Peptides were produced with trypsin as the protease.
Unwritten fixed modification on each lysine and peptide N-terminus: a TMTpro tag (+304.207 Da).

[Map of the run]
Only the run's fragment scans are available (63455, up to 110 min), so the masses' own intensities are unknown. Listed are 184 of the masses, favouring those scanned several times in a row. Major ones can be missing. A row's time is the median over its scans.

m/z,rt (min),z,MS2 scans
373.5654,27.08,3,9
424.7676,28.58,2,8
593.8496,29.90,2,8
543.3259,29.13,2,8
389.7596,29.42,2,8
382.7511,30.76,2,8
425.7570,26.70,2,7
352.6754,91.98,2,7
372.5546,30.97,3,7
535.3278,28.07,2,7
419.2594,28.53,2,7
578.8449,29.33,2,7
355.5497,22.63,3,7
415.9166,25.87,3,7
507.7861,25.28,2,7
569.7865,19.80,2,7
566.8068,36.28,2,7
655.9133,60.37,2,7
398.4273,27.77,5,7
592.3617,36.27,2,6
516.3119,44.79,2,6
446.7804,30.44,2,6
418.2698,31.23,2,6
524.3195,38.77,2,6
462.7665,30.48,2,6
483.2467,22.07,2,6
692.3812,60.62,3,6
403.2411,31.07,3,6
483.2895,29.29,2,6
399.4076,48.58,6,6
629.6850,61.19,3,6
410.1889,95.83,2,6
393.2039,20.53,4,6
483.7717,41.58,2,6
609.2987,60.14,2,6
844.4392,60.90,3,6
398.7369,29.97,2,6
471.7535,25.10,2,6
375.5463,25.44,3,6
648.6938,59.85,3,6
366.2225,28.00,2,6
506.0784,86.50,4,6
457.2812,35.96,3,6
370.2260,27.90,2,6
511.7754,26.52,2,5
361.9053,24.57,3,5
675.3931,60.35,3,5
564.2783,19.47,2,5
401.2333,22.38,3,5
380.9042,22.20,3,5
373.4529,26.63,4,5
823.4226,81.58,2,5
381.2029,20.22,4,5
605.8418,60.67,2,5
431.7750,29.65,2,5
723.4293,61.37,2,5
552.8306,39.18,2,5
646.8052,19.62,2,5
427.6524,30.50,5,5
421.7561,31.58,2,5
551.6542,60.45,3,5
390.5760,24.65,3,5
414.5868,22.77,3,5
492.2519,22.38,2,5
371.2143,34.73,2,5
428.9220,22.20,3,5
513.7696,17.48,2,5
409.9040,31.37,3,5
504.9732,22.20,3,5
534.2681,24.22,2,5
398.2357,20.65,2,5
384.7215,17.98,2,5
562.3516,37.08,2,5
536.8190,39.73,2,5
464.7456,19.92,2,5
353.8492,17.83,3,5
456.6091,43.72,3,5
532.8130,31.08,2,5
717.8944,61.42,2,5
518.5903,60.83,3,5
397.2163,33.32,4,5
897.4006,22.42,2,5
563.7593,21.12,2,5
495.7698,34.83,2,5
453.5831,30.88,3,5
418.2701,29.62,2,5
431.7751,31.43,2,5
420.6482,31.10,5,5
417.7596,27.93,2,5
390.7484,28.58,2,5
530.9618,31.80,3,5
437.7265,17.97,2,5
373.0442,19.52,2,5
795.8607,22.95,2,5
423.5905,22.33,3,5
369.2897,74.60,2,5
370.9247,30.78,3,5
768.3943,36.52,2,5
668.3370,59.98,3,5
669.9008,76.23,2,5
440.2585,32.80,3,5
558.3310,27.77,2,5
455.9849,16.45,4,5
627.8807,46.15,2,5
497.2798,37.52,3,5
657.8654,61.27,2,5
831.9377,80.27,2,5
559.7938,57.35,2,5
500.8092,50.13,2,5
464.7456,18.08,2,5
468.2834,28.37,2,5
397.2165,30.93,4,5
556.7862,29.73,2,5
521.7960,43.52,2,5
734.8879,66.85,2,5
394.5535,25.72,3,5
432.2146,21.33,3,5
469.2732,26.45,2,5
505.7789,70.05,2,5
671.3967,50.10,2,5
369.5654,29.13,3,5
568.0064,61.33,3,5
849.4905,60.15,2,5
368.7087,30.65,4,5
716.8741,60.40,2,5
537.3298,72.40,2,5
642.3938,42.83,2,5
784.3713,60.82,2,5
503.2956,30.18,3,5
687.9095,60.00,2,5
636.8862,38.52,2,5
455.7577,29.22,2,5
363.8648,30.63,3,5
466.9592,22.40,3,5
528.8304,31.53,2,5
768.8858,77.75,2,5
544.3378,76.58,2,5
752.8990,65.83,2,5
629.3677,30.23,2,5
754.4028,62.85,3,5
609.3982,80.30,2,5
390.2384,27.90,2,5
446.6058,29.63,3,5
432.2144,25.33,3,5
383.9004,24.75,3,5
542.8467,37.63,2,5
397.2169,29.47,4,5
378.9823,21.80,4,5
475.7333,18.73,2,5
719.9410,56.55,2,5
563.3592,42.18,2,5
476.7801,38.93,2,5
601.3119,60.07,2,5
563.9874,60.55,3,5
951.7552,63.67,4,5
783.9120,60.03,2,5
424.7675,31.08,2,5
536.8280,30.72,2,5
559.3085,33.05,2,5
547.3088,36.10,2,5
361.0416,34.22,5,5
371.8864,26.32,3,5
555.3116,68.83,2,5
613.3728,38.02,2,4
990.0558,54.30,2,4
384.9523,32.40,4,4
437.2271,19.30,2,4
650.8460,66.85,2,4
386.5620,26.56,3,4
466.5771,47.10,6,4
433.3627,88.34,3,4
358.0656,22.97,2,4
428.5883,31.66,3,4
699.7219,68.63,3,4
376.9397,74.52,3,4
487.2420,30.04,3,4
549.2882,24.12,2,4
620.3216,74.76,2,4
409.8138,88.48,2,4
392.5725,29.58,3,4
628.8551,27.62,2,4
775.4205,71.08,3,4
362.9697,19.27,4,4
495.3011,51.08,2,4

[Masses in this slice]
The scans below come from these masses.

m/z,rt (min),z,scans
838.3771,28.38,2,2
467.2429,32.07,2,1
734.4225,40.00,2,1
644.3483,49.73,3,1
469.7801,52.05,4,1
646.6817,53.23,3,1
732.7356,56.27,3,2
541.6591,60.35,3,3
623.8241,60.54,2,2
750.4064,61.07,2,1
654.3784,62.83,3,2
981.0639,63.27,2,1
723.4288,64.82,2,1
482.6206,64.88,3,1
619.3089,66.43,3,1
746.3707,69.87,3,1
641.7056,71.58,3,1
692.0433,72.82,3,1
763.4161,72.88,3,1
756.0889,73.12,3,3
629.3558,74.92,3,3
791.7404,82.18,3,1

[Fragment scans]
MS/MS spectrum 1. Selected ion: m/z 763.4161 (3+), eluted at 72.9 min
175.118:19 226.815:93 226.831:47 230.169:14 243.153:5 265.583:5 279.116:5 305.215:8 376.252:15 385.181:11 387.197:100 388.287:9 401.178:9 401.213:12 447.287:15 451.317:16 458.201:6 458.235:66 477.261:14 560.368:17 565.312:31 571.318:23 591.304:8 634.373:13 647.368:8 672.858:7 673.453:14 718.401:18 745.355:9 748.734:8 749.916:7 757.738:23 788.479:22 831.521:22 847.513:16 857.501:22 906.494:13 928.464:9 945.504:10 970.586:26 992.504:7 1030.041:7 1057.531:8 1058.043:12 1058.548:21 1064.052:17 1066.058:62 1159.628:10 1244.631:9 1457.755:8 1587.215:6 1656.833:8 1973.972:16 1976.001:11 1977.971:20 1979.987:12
Sequences that fit: {"GDVAALNVDALTENQK + a sodium ion in place of a proton (+21.982 Da) (site open)": 0.90}
Assigned peaks:
305.215 → cleaved tag
451.317 → y1
477.261 → b2
565.312 → y7²⁺
647.368 → b4
718.401 → b5
757.738 → precursor-NH3³⁺
906.494 → y14²⁺
928.464 → y5-NH3
945.504 → y5
1159.628 → b9
1244.631 → y8
1457.755 → y10

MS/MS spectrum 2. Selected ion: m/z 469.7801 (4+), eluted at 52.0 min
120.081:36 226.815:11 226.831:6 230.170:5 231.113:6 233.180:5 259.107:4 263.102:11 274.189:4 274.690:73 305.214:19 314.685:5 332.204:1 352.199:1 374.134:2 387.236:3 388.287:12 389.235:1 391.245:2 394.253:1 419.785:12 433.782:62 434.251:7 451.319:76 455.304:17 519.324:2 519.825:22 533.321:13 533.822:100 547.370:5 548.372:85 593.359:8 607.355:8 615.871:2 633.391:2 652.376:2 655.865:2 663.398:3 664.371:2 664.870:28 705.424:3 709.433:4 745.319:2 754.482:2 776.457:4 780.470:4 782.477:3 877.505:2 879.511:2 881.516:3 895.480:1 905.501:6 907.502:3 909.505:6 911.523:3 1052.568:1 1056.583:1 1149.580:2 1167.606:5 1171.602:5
Sequences that fit: {"EKAEFDPK": 0.99}
Assigned peaks:
120.081 → imm F
263.102 → int FD
274.690 → y2²⁺
305.214 → cleaved tag
332.204 → y3²⁺
433.782 → b2²⁺
451.319 → y1
533.822 → b4²⁺
548.372 → y2
607.355 → b5²⁺
633.391 → int KAE
655.865 → b6-H2O²⁺
663.398 → y3
664.870 → b6²⁺

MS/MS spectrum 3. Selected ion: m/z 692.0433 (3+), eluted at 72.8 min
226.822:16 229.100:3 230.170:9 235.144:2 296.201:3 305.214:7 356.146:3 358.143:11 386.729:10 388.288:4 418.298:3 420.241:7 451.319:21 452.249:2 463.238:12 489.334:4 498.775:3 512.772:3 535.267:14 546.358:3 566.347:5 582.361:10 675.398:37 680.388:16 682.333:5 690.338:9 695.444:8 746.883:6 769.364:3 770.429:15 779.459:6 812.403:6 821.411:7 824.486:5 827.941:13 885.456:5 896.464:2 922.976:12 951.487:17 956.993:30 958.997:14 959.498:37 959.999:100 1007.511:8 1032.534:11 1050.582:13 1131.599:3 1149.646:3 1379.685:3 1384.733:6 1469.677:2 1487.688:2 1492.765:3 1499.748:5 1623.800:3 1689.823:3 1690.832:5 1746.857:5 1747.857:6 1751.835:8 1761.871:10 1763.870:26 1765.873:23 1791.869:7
Sequences that fit: {"DDFSRVPEELMK": 0.99}
Assigned peaks:
305.214 → cleaved tag
356.146 → int PEE
420.241 → b1
451.319 → y1
463.238 → b5²⁺
512.772 → b6²⁺
535.267 → b2
582.361 → y2
682.333 → b3
690.338 → b9²⁺
695.444 → y3
746.883 → b10²⁺
769.364 → b4
770.429 → y10²⁺
812.403 → b11²⁺
824.486 → y4
827.941 → y11²⁺
1007.511 → b6-NH3
1050.582 → y6
1149.646 → y7
1379.685 → b9
1492.765 → b10
1623.800 → b11
Another precursor seems to contribute: LAGEPMEVYVNDK/3 at m/z 691.71, with b2 489.334, b3 546.358, y2 566.347, b4 675.398, y3 680.388, y4 779.459, b7 1032.534, b8 1131.599

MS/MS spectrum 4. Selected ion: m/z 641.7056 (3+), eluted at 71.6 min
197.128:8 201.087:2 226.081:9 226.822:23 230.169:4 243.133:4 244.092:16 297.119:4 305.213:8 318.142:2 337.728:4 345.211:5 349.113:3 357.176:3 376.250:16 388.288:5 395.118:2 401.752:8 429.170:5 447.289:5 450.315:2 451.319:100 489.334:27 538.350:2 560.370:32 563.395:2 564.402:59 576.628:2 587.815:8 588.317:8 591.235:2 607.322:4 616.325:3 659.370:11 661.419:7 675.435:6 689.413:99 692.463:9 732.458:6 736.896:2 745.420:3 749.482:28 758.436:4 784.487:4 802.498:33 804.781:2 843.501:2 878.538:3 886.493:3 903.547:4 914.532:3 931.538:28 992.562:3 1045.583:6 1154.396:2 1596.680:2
Sequences that fit: {"ALAELENEGQIK": 0.99}
Assigned peaks:
201.087 → int AE
226.081 → int EN-H2O
243.133 → int EL
244.092 → int EN
305.213 → cleaved tag
357.176 → int LEN
376.250 → b1
429.170 → int NEGQ
451.319 → y1
489.334 → b2
560.370 → b3
564.402 → y2
661.419 → a4
675.435 → y3-NH3
689.413 → b4
692.463 → y3
732.458 → y4-NH3
749.482 → y4
784.487 → b5-H2O
802.498 → b5
903.547 → a6
931.538 → b6
992.562 → y6
1045.583 → b7

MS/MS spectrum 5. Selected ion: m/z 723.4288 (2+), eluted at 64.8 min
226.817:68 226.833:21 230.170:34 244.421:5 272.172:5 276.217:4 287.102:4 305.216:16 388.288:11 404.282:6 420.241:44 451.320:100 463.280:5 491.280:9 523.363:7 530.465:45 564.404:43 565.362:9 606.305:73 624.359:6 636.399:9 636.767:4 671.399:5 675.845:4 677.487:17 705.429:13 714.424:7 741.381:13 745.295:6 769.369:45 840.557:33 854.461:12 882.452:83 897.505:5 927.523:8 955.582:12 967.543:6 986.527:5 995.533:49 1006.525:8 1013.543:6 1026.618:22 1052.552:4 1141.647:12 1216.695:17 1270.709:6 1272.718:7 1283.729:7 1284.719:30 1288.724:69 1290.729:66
Sequences that fit: {"DADYLIK": 0.99}
Assigned peaks:
305.216 → cleaved tag
420.241 → b1
451.320 → y1
463.280 → a2
491.280 → b2
564.404 → y2
606.305 → b3
677.487 → y3
714.424 → precursor-H2O²⁺
769.369 → b4
840.557 → y4
854.461 → a5
882.452 → b5
955.582 → y5
967.543 → a6
995.533 → b6
1026.618 → y6

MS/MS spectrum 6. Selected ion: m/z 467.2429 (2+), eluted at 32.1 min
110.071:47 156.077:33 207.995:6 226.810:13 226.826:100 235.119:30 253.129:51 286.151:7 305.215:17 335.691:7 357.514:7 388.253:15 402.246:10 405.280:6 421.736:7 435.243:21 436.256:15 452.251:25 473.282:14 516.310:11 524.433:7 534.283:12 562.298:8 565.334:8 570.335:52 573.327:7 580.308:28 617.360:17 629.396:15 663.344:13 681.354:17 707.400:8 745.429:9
Sequences that fit: no reliable match

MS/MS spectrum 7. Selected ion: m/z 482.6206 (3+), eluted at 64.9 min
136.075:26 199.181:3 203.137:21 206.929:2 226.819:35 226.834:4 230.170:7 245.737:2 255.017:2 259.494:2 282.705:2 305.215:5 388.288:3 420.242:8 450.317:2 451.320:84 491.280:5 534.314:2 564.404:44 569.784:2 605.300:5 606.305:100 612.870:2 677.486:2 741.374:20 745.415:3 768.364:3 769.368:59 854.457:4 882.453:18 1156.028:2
The same neutral mass as scan 5, in a different charge state and at about the same time. Shared peaks include scan 5's b1, b2, b3, b4, b5, y1, y2 and y3.
Sequences that fit: {"DADYLIK": 0.98}
Assigned peaks:
136.075 → imm Y
282.705 → y2²⁺
305.215 → cleaved tag
420.242 → b1
451.320 → y1
491.280 → b2
564.404 → y2
606.305 → b3
677.486 → y3
741.374 → a4
769.368 → b4
854.457 → a5
882.453 → b5

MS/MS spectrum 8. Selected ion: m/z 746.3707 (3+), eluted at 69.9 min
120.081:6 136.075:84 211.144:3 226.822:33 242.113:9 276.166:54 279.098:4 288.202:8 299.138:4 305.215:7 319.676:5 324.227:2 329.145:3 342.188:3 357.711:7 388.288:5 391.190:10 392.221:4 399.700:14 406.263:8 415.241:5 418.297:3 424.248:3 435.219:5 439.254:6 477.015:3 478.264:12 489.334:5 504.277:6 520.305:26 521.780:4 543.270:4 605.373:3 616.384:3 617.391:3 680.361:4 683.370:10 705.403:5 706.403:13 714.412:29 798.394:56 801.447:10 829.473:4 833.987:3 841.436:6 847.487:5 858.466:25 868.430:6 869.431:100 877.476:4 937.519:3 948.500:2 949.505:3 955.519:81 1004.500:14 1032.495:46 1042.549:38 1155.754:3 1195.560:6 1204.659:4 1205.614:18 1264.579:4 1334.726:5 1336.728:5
Sequences that fit: {"TNYDAYYSPGSPLLDTR": 0.99}
Assigned peaks:
136.075 → imm Y
211.144 → int PL
242.113 → int SPG
276.166 → y2
279.098 → int YD
305.215 → cleaved tag
324.227 → int PLL
329.145 → int SPGS
357.711 → y6²⁺
391.190 → y3
392.221 → y7-H2O²⁺
406.263 → b1
439.254 → int PLLD
478.264 → y9²⁺
504.277 → y4
520.305 → b2
521.780 → y10²⁺
683.370 → b3
714.412 → y6
798.394 → b4
801.447 → y7
841.436 → y8-NH3
858.466 → y8
869.431 → b5
955.519 → y9
1004.500 → a6
1032.495 → b6
1042.549 → y10
1195.560 → b7
1205.614 → y11
1264.579 → b8-H2O

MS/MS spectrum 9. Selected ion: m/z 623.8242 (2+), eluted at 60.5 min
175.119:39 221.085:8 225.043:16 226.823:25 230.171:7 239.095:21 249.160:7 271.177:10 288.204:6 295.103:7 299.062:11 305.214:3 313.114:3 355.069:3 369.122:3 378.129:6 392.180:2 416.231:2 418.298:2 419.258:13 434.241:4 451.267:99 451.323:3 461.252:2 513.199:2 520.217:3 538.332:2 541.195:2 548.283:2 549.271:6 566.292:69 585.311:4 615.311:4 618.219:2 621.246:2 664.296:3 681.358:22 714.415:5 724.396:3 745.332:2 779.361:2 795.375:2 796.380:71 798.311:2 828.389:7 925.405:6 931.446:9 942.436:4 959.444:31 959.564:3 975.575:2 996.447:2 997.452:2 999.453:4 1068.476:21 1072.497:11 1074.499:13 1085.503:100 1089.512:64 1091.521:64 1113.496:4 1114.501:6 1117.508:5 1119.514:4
Sequences that fit: {"NFDDYIR": 0.95}
Assigned peaks:
175.119 → y1
271.177 → y2-NH3
288.204 → y2
305.214 → cleaved tag
378.129 → int FDD
392.180 → int DYI
419.258 → b1
434.241 → y3-NH3
451.267 → y3
538.332 → a2
541.195 → int FDDY
548.283 → y4-H2O
549.271 → y4-NH3
566.292 → y4
615.311 → precursor-NH3²⁺
664.296 → y5-NH3
681.358 → b3
779.361 → b4-NH3
796.380 → b4
828.389 → y6
931.446 → a5
959.444 → b5

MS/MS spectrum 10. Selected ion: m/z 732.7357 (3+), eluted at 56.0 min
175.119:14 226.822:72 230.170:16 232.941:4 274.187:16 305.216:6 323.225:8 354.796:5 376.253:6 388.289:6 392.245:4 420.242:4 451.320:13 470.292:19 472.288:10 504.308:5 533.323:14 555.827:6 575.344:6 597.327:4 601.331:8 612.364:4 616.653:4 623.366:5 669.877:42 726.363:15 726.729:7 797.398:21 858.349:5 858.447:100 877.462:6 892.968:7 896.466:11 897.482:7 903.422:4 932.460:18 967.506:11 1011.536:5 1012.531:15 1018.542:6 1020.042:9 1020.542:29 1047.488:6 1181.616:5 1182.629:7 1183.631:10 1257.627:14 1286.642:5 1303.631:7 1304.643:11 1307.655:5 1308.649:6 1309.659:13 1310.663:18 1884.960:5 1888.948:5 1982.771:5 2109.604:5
Sequences that fit: {"SKN(deam)NGIDPQVMVER": 0.98}
Assigned peaks:
175.119 → y1
305.216 → cleaved tag
392.245 → b1
470.292 → b3²⁺
555.827 → b5²⁺
612.364 → b6²⁺
669.877 → b7²⁺
726.729 → precursor-H2O³⁺
858.447 → y7
897.482 → b11²⁺
1011.536 → b13²⁺
1257.627 → y11

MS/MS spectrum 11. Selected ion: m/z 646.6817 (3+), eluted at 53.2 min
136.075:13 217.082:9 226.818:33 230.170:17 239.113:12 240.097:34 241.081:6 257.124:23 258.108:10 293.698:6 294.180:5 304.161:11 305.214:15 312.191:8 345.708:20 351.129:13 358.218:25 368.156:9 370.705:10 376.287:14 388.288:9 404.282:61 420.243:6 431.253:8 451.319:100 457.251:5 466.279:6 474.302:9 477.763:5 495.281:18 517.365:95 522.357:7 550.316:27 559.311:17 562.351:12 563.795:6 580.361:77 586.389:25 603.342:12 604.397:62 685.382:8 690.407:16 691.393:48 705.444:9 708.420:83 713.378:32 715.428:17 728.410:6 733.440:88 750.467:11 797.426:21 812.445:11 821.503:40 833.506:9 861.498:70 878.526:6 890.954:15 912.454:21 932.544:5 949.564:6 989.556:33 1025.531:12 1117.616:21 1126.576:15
Sequences that fit: {"TSGYVTLDGHEVVTR": 0.90}
Assigned peaks:
136.075 → imm Y
305.214 → cleaved tag
370.705 → y6²⁺
474.302 → y4
550.316 → b3
563.795 → y10²⁺
603.342 → y5
685.382 → a4
713.378 → b4
797.426 → y7
812.445 → b5
912.454 → y8
1025.531 → y9
1126.576 → y10
Another precursor seems to contribute: VISEQQQIQEK/3 at m/z 646.71, with y1 451.319, b2 517.365, y2 580.361, b3 604.397, y3 708.420, b4 733.440, y4 821.503, b5 861.498, y5 949.564, b6 989.556, b7 1117.616

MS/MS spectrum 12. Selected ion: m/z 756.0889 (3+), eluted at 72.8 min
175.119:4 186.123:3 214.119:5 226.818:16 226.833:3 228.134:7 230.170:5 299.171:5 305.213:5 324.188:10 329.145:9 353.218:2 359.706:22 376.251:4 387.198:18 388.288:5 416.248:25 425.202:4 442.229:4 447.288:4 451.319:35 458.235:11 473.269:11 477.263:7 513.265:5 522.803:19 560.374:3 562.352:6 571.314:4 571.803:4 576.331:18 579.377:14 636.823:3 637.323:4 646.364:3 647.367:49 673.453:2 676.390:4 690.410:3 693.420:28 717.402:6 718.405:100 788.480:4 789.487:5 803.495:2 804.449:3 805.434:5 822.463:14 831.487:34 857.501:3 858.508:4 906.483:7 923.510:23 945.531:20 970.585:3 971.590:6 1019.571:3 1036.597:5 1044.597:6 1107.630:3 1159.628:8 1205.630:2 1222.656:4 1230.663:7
Compared with scan 1, this peptide measures about 21.98 Da lighter. Recurring here: that scan's b2, b4, b5, b9 and y1. Moved by the same mass: scan 1's y5 to 923.510, y8 to 1222.656.
Sequences that fit: {"GDVAALNVDALTENQK": 0.99}
Assigned peaks:
186.123 → int NV-CO
214.119 → int NV
228.134 → int LN
299.171 → int ALN
305.213 → cleaved tag
329.145 → int NVD
442.229 → int LNVD
451.319 → y1
477.263 → b2
562.352 → y2-NH3
576.331 → b3
579.377 → y2
647.367 → b4
676.390 → y3-NH3
690.410 → a5
693.420 → y3
718.405 → b5
803.495 → a6
804.449 → y4-H2O
805.434 → y4-NH3
822.463 → y4
831.487 → b6
906.483 → y5-NH3
923.510 → y5
945.531 → b7
1019.571 → y6-NH3
1036.597 → y6
1044.597 → b8
1107.630 → y7
1159.628 → b9
1205.630 → y8-NH3
1222.656 → y8
1230.663 → b10

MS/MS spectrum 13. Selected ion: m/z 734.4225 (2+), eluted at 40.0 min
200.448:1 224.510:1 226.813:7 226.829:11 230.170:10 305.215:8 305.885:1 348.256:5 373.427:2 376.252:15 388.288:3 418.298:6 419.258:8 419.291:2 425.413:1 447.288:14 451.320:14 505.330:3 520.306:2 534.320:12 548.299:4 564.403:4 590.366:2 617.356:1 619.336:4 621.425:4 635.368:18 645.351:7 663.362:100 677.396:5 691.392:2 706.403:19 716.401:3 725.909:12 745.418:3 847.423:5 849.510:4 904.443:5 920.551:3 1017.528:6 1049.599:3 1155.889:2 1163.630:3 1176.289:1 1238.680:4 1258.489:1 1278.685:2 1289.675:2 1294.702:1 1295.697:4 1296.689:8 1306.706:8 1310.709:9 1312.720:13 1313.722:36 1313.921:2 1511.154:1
Sequences that fit: {"NEANNGLK": 0.99}
Assigned peaks:
305.215 → cleaved tag
419.258 → b1
451.320 → y1
520.306 → a2
548.299 → b2
564.403 → y2
619.336 → b3
621.425 → y3
725.909 → precursor-NH3²⁺
847.423 → b5
849.510 → y5
904.443 → b6
920.551 → y6
1017.528 → b7
1049.599 → y7

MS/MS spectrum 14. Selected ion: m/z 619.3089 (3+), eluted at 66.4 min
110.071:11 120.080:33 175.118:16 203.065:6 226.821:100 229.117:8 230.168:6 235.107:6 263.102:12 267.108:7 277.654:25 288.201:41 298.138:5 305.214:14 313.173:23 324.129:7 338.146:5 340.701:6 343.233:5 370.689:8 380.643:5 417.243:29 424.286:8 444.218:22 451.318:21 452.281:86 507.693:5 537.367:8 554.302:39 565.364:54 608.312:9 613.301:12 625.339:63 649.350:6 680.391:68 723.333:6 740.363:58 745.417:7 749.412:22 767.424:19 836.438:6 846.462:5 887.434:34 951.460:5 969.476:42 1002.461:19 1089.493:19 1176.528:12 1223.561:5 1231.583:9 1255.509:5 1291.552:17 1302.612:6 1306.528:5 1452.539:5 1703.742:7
Sequences that fit: {"FIDSSDFDAHEIR": 0.99}
Assigned peaks:
110.071 → imm H
120.080 → imm F
175.118 → y1
203.065 → int DS
229.117 → int ID
235.107 → int DF-CO
263.102 → int DF
267.108 → int HE
277.654 → y4²⁺
288.201 → y2
305.214 → cleaved tag
313.173 → y5²⁺
324.129 → int DAH
338.146 → int AHE
370.689 → y6²⁺
417.243 → y3
424.286 → a1
444.218 → y7²⁺
452.281 → b1
537.367 → a2
554.302 → y4
565.364 → b2
608.312 → y5-NH3
613.301 → precursor-H2O³⁺
625.339 → y5
680.391 → b3
723.333 → y6-NH3
740.363 → y6
749.412 → b4-H2O
767.424 → b4
836.438 → b5-H2O
887.434 → y7
969.476 → b6
1002.461 → y8
1089.493 → y9
1176.528 → y10
1231.583 → b8
1291.552 → y11
1302.612 → b9

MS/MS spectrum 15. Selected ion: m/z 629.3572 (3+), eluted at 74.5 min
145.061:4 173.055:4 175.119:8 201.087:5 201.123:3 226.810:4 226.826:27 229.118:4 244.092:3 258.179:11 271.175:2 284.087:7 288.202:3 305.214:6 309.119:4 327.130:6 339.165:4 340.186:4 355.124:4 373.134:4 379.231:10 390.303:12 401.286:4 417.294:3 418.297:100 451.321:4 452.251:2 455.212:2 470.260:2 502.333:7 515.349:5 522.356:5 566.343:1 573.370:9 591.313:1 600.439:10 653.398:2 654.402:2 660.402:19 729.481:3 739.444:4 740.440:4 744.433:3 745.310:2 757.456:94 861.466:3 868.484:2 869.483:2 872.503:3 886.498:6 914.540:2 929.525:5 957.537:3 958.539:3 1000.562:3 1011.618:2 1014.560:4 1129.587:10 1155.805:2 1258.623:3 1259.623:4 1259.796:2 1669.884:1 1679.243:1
Sequences that fit: {"LPIEN(deam)GAEPSATLIR": 0.99}
Assigned peaks:
145.061 → int N(deam)G-CO
173.055 → int N(deam)G
175.119 → y1
201.087 → int AE
244.092 → int N(deam)GA
271.175 → y2-NH3
288.202 → y2
305.214 → cleaved tag
340.186 → int PIE
373.134 → int EN(deam)GA
379.231 → y7²⁺
390.303 → a1
401.286 → y3
418.297 → b1
455.212 → int PIEN(deam)
470.260 → int PSATL
502.333 → y4
515.349 → b2
573.370 → y5
600.439 → a3
660.402 → y6
739.444 → y7-H2O
757.456 → y7
868.484 → y8-H2O
872.503 → b5
886.498 → y8
929.525 → b6
957.537 → y9
958.539 → y9 iso1
1000.562 → b7
1014.560 → y10
1258.623 → y12
1259.623 → y12 iso1

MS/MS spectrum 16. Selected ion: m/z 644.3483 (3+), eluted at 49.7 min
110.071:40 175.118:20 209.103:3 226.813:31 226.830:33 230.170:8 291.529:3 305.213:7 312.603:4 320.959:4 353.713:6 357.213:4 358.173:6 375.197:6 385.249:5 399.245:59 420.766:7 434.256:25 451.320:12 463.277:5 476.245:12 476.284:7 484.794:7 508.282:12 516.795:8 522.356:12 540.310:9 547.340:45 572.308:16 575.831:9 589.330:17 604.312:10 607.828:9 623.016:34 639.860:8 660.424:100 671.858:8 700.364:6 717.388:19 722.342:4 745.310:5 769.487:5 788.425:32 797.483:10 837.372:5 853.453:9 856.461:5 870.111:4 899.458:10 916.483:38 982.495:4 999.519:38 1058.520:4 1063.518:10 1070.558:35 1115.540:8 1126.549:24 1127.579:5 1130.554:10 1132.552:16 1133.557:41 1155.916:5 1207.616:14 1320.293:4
Sequences that fit: {"EILHAM(ox)QAQITAER": 0.99}
Assigned peaks:
110.071 → imm H
175.118 → y1
209.103 → int HA
305.213 → cleaved tag
358.173 → y3-NH3
375.197 → y3
399.245 → b4²⁺
434.256 → b1
476.245 → y4
508.282 → b6²⁺
547.340 → b2
572.308 → b7²⁺
589.330 → y5
607.828 → b8²⁺
623.016 → precursor-CH4SO³⁺
660.424 → b3
671.858 → b9²⁺
700.364 → y6-NH3
717.388 → y6
769.487 → a4
788.425 → y7
797.483 → b4
899.458 → y8-NH3
916.483 → y8
999.519 → y9-CH4SO
1063.518 → y9
1070.558 → y10-CH4SO
1207.616 → y11-CH4SO

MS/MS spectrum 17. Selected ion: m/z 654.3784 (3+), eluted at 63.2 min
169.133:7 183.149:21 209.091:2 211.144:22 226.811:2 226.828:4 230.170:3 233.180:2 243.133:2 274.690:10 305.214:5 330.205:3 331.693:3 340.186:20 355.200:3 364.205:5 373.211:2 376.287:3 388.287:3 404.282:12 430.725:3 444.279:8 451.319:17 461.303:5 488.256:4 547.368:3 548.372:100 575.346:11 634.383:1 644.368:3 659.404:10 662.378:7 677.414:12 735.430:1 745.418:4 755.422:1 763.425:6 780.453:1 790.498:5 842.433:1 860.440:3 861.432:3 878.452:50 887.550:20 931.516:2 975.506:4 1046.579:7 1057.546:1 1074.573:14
Sequences that fit: {"VGNSTDPVPLEPK": 0.99}
Assigned peaks:
183.149 → int PL-CO
211.144 → int PL
243.133 → int LE
274.690 → y2²⁺
305.214 → cleaved tag
330.205 → y3-H2O²⁺
340.186 → int PLE
376.287 → a1
404.282 → b1
444.279 → y5²⁺
451.319 → y1
461.303 → b2
548.372 → y2
575.346 → b3
634.383 → a4
644.368 → b4-H2O
659.404 → y3-H2O
662.378 → b4
677.414 → y3
735.430 → a5
745.418 → b5-H2O
763.425 → b5
790.498 → y4
860.440 → b6-H2O
861.432 → b6-NH3
878.452 → b6
887.550 → y5
975.506 → b7
1046.579 → a8
1057.546 → b8-NH3
1074.573 → b8

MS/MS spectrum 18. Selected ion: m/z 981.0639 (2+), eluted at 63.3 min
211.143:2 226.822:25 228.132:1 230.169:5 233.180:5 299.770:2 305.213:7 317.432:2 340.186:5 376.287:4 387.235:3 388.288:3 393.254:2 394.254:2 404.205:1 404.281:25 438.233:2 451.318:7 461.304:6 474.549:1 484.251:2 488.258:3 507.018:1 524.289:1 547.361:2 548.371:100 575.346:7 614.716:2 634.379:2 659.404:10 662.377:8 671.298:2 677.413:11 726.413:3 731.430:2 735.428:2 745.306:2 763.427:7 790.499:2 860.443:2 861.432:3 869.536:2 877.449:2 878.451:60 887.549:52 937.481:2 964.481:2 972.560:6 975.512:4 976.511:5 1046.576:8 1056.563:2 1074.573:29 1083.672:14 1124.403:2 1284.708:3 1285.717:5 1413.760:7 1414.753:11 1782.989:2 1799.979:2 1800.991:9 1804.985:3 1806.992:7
The same neutral mass as scan 17, at another charge and at about the same time. The peaks in common include that scan's b6, b7, b8, y1, y2, y3, y4 and y5.
Sequences that fit: {"VGNSTDPVPLEPK": 0.99}
Assigned peaks:
211.143 → int PL
305.213 → cleaved tag
340.186 → int PLE
376.287 → a1
404.281 → b1
451.318 → y1
461.304 → b2
548.371 → y2
575.346 → b3
634.379 → a4
659.404 → y3-H2O
662.377 → b4
677.413 → y3
735.428 → a5
763.427 → b5
790.499 → y4
860.443 → b6-H2O
861.432 → b6-NH3
869.536 → y5-H2O
878.451 → b6
887.549 → y5
975.512 → b7
976.511 → b7 iso1
1046.576 → a8
1056.563 → b8-H2O
1074.573 → b8
1083.672 → y7
1284.708 → b10
1413.760 → b11
1414.753 → b11 iso1

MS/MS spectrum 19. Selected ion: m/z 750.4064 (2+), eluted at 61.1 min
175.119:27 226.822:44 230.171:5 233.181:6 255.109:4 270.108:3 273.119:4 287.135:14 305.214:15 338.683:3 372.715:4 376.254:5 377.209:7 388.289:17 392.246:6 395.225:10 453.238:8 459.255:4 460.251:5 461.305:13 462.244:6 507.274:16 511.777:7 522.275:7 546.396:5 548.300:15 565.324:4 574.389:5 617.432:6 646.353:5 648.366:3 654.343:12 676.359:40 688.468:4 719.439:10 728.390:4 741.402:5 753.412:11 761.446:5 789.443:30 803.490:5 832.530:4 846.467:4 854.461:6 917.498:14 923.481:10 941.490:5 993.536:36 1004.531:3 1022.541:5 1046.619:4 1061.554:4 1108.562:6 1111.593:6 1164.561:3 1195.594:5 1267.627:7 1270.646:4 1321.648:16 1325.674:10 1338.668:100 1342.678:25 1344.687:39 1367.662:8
Sequences that fit: {"SDFVTSVAVDR": 0.99}
Assigned peaks:
175.119 → y1
273.119 → y2-NH3
305.214 → cleaved tag
392.246 → b1
460.251 → y4
507.274 → b2
646.353 → y6
654.343 → b3
741.402 → precursor-H2O²⁺
753.412 → b4
846.467 → y8
854.461 → b5
923.481 → b6-H2O
941.490 → b6
993.536 → y9
1022.541 → b7-H2O
1108.562 → y10
1111.593 → b8

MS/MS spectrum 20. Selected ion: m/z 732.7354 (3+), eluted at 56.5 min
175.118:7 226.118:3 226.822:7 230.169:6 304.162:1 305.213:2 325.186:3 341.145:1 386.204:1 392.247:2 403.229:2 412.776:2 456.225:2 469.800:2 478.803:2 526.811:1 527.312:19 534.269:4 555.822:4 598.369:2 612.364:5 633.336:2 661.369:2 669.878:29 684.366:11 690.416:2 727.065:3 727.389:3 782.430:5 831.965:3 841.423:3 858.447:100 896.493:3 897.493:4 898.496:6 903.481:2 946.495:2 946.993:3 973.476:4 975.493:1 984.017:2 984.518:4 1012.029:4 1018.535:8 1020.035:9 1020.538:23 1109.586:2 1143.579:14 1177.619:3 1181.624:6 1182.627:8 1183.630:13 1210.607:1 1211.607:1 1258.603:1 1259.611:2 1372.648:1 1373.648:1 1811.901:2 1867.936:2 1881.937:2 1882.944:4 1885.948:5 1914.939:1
The same precursor as scan 10 and at about the same time. A modification may sit on another residue here, which would move the fragments between the two sites. The peaks in common include scan 10's b1, b5²⁺, b6²⁺, b7²⁺, b11²⁺, y1 and y7.
Sequences that fit: {"SKNN(deam)GIDPQVMVER": 0.99}
Assigned peaks:
175.118 → y1
226.118 → int PQ
304.162 → y2
305.213 → cleaved tag
325.186 → int PQV
341.145 → int DPQ
386.204 → y3-NH3
392.247 → b1
403.229 → y3
412.776 → b2²⁺
456.225 → int PQVM
469.800 → b3²⁺
527.312 → b4²⁺
534.269 → y4
555.822 → b5²⁺
612.364 → b6²⁺
633.336 → y5
661.369 → b7-NH3²⁺
669.878 → b7²⁺
727.065 → precursor-NH3³⁺
782.430 → b9²⁺
831.965 → b10²⁺
841.423 → y7-NH3
858.447 → y7
897.493 → b11²⁺
973.476 → y8
1143.579 → y10
1258.603 → y11
1259.611 → y11 iso1
1372.648 → y12
1373.648 → y12 iso1

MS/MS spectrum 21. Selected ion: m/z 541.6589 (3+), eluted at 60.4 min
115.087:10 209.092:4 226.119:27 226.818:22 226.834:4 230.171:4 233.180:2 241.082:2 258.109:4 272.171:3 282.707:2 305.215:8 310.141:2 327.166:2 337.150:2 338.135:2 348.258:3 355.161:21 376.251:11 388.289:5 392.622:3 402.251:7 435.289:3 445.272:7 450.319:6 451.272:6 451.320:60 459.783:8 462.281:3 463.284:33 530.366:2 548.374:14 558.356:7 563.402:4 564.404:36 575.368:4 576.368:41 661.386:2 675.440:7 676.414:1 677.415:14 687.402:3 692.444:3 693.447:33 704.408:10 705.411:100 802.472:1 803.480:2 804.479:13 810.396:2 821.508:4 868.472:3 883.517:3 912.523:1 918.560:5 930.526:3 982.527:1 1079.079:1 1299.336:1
Sequences that fit: {"ASLEPQELK": 0.99}
Assigned peaks:
226.119 → int PQ
258.109 → int QE
282.707 → y2²⁺
305.215 → cleaved tag
337.150 → int EPQ-H2O
348.258 → a1
355.161 → int EPQ
376.251 → b1
402.251 → y4-H2O²⁺
435.289 → a2
445.272 → b2-H2O
451.272 → y5-NH3²⁺
451.320 → y1
459.783 → y5²⁺
463.284 → b2
548.374 → a3
558.356 → b3-H2O
564.404 → y2
576.368 → b3
675.440 → y3-H2O
677.415 → a4
687.402 → b4-H2O
693.447 → y3
705.411 → b4
804.479 → y4-NH3
821.508 → y4
918.560 → y5
930.526 → b6

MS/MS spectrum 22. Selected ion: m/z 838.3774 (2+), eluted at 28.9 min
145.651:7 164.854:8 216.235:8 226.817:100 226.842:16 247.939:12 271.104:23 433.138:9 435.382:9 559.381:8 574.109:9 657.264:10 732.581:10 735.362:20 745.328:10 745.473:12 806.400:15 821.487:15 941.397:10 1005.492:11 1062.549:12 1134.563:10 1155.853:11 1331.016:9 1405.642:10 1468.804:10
Sequences that fit: {"GGSNN(deam)AAGAEEAAHD": 0.70, "GGSN(deam)NAAGAEEAAHD": 0.10}
The fragments leave the site open.
Assigned peaks (top candidate):
271.104 → y2
735.362 → b5
806.400 → b6
941.397 → y10
1005.492 → b9
1405.642 → b13

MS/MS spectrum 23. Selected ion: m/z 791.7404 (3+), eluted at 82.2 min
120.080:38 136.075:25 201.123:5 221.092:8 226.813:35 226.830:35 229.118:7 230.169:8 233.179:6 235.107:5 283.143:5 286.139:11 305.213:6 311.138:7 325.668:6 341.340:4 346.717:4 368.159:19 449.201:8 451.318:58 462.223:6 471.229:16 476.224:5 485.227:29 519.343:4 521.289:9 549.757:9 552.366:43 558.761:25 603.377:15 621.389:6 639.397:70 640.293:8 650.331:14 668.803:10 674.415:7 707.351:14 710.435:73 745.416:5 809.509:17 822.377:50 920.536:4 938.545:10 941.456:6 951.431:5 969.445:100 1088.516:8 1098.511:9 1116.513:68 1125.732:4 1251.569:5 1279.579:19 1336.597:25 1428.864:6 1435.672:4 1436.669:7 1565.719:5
Sequences that fit: {"SEEGN(deam)FFYGVEVASTK": 0.99}
Assigned peaks:
120.080 → imm F
136.075 → imm Y
201.123 → int VE-CO
221.092 → int YG
229.118 → int VE
283.143 → int FY-CO
286.139 → int GVE
305.213 → cleaved tag
311.138 → int FY
346.717 → y4-H2O²⁺
368.159 → int FYG
449.201 → int YGVE
451.318 → y1
521.289 → b2
552.366 → y2
621.389 → y3-H2O
639.397 → y3
650.331 → b3
707.351 → b4
710.435 → y4
809.509 → y5
822.377 → b5
920.536 → y6-H2O
938.545 → y6
941.456 → a6
951.431 → b6-H2O
969.445 → b6
1088.516 → a7
1098.511 → b7-H2O
1116.513 → b7
1279.579 → b8
1336.597 → b9
1435.672 → b10
1436.669 → b10 iso1

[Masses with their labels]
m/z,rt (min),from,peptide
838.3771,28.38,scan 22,GGSNN(deam)AAGAEEAAHD (uncertain)
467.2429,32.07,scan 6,no label
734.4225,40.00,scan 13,NEANNGLK
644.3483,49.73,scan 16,EILHAM(ox)QAQITAER
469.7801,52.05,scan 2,EKAEFDPK
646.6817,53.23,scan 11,TSGYVTLDGHEVVTR
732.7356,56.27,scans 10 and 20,SKNN(deam)GIDPQVMVER
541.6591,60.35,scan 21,ASLEPQELK
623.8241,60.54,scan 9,NFDDYIR
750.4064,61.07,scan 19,SDFVTSVAVDR
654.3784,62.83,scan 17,VGNSTDPVPLEPK
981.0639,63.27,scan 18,VGNSTDPVPLEPK
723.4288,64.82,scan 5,DADYLIK
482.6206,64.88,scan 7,DADYLIK
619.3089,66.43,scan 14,FIDSSDFDAHEIR
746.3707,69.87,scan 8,TNYDAYYSPGSPLLDTR
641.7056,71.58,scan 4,ALAELENEGQIK
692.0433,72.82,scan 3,DDFSRVPEELMK
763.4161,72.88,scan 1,GDVAALNVDALTENQK with a sodium ion in place of a proton (+21.982 Da); the site is not settled
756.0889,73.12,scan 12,GDVAALNVDALTENQK
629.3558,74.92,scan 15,LPIEN(deam)GAEPSATLIR
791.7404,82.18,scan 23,SEEGN(deam)FFYGVEVASTK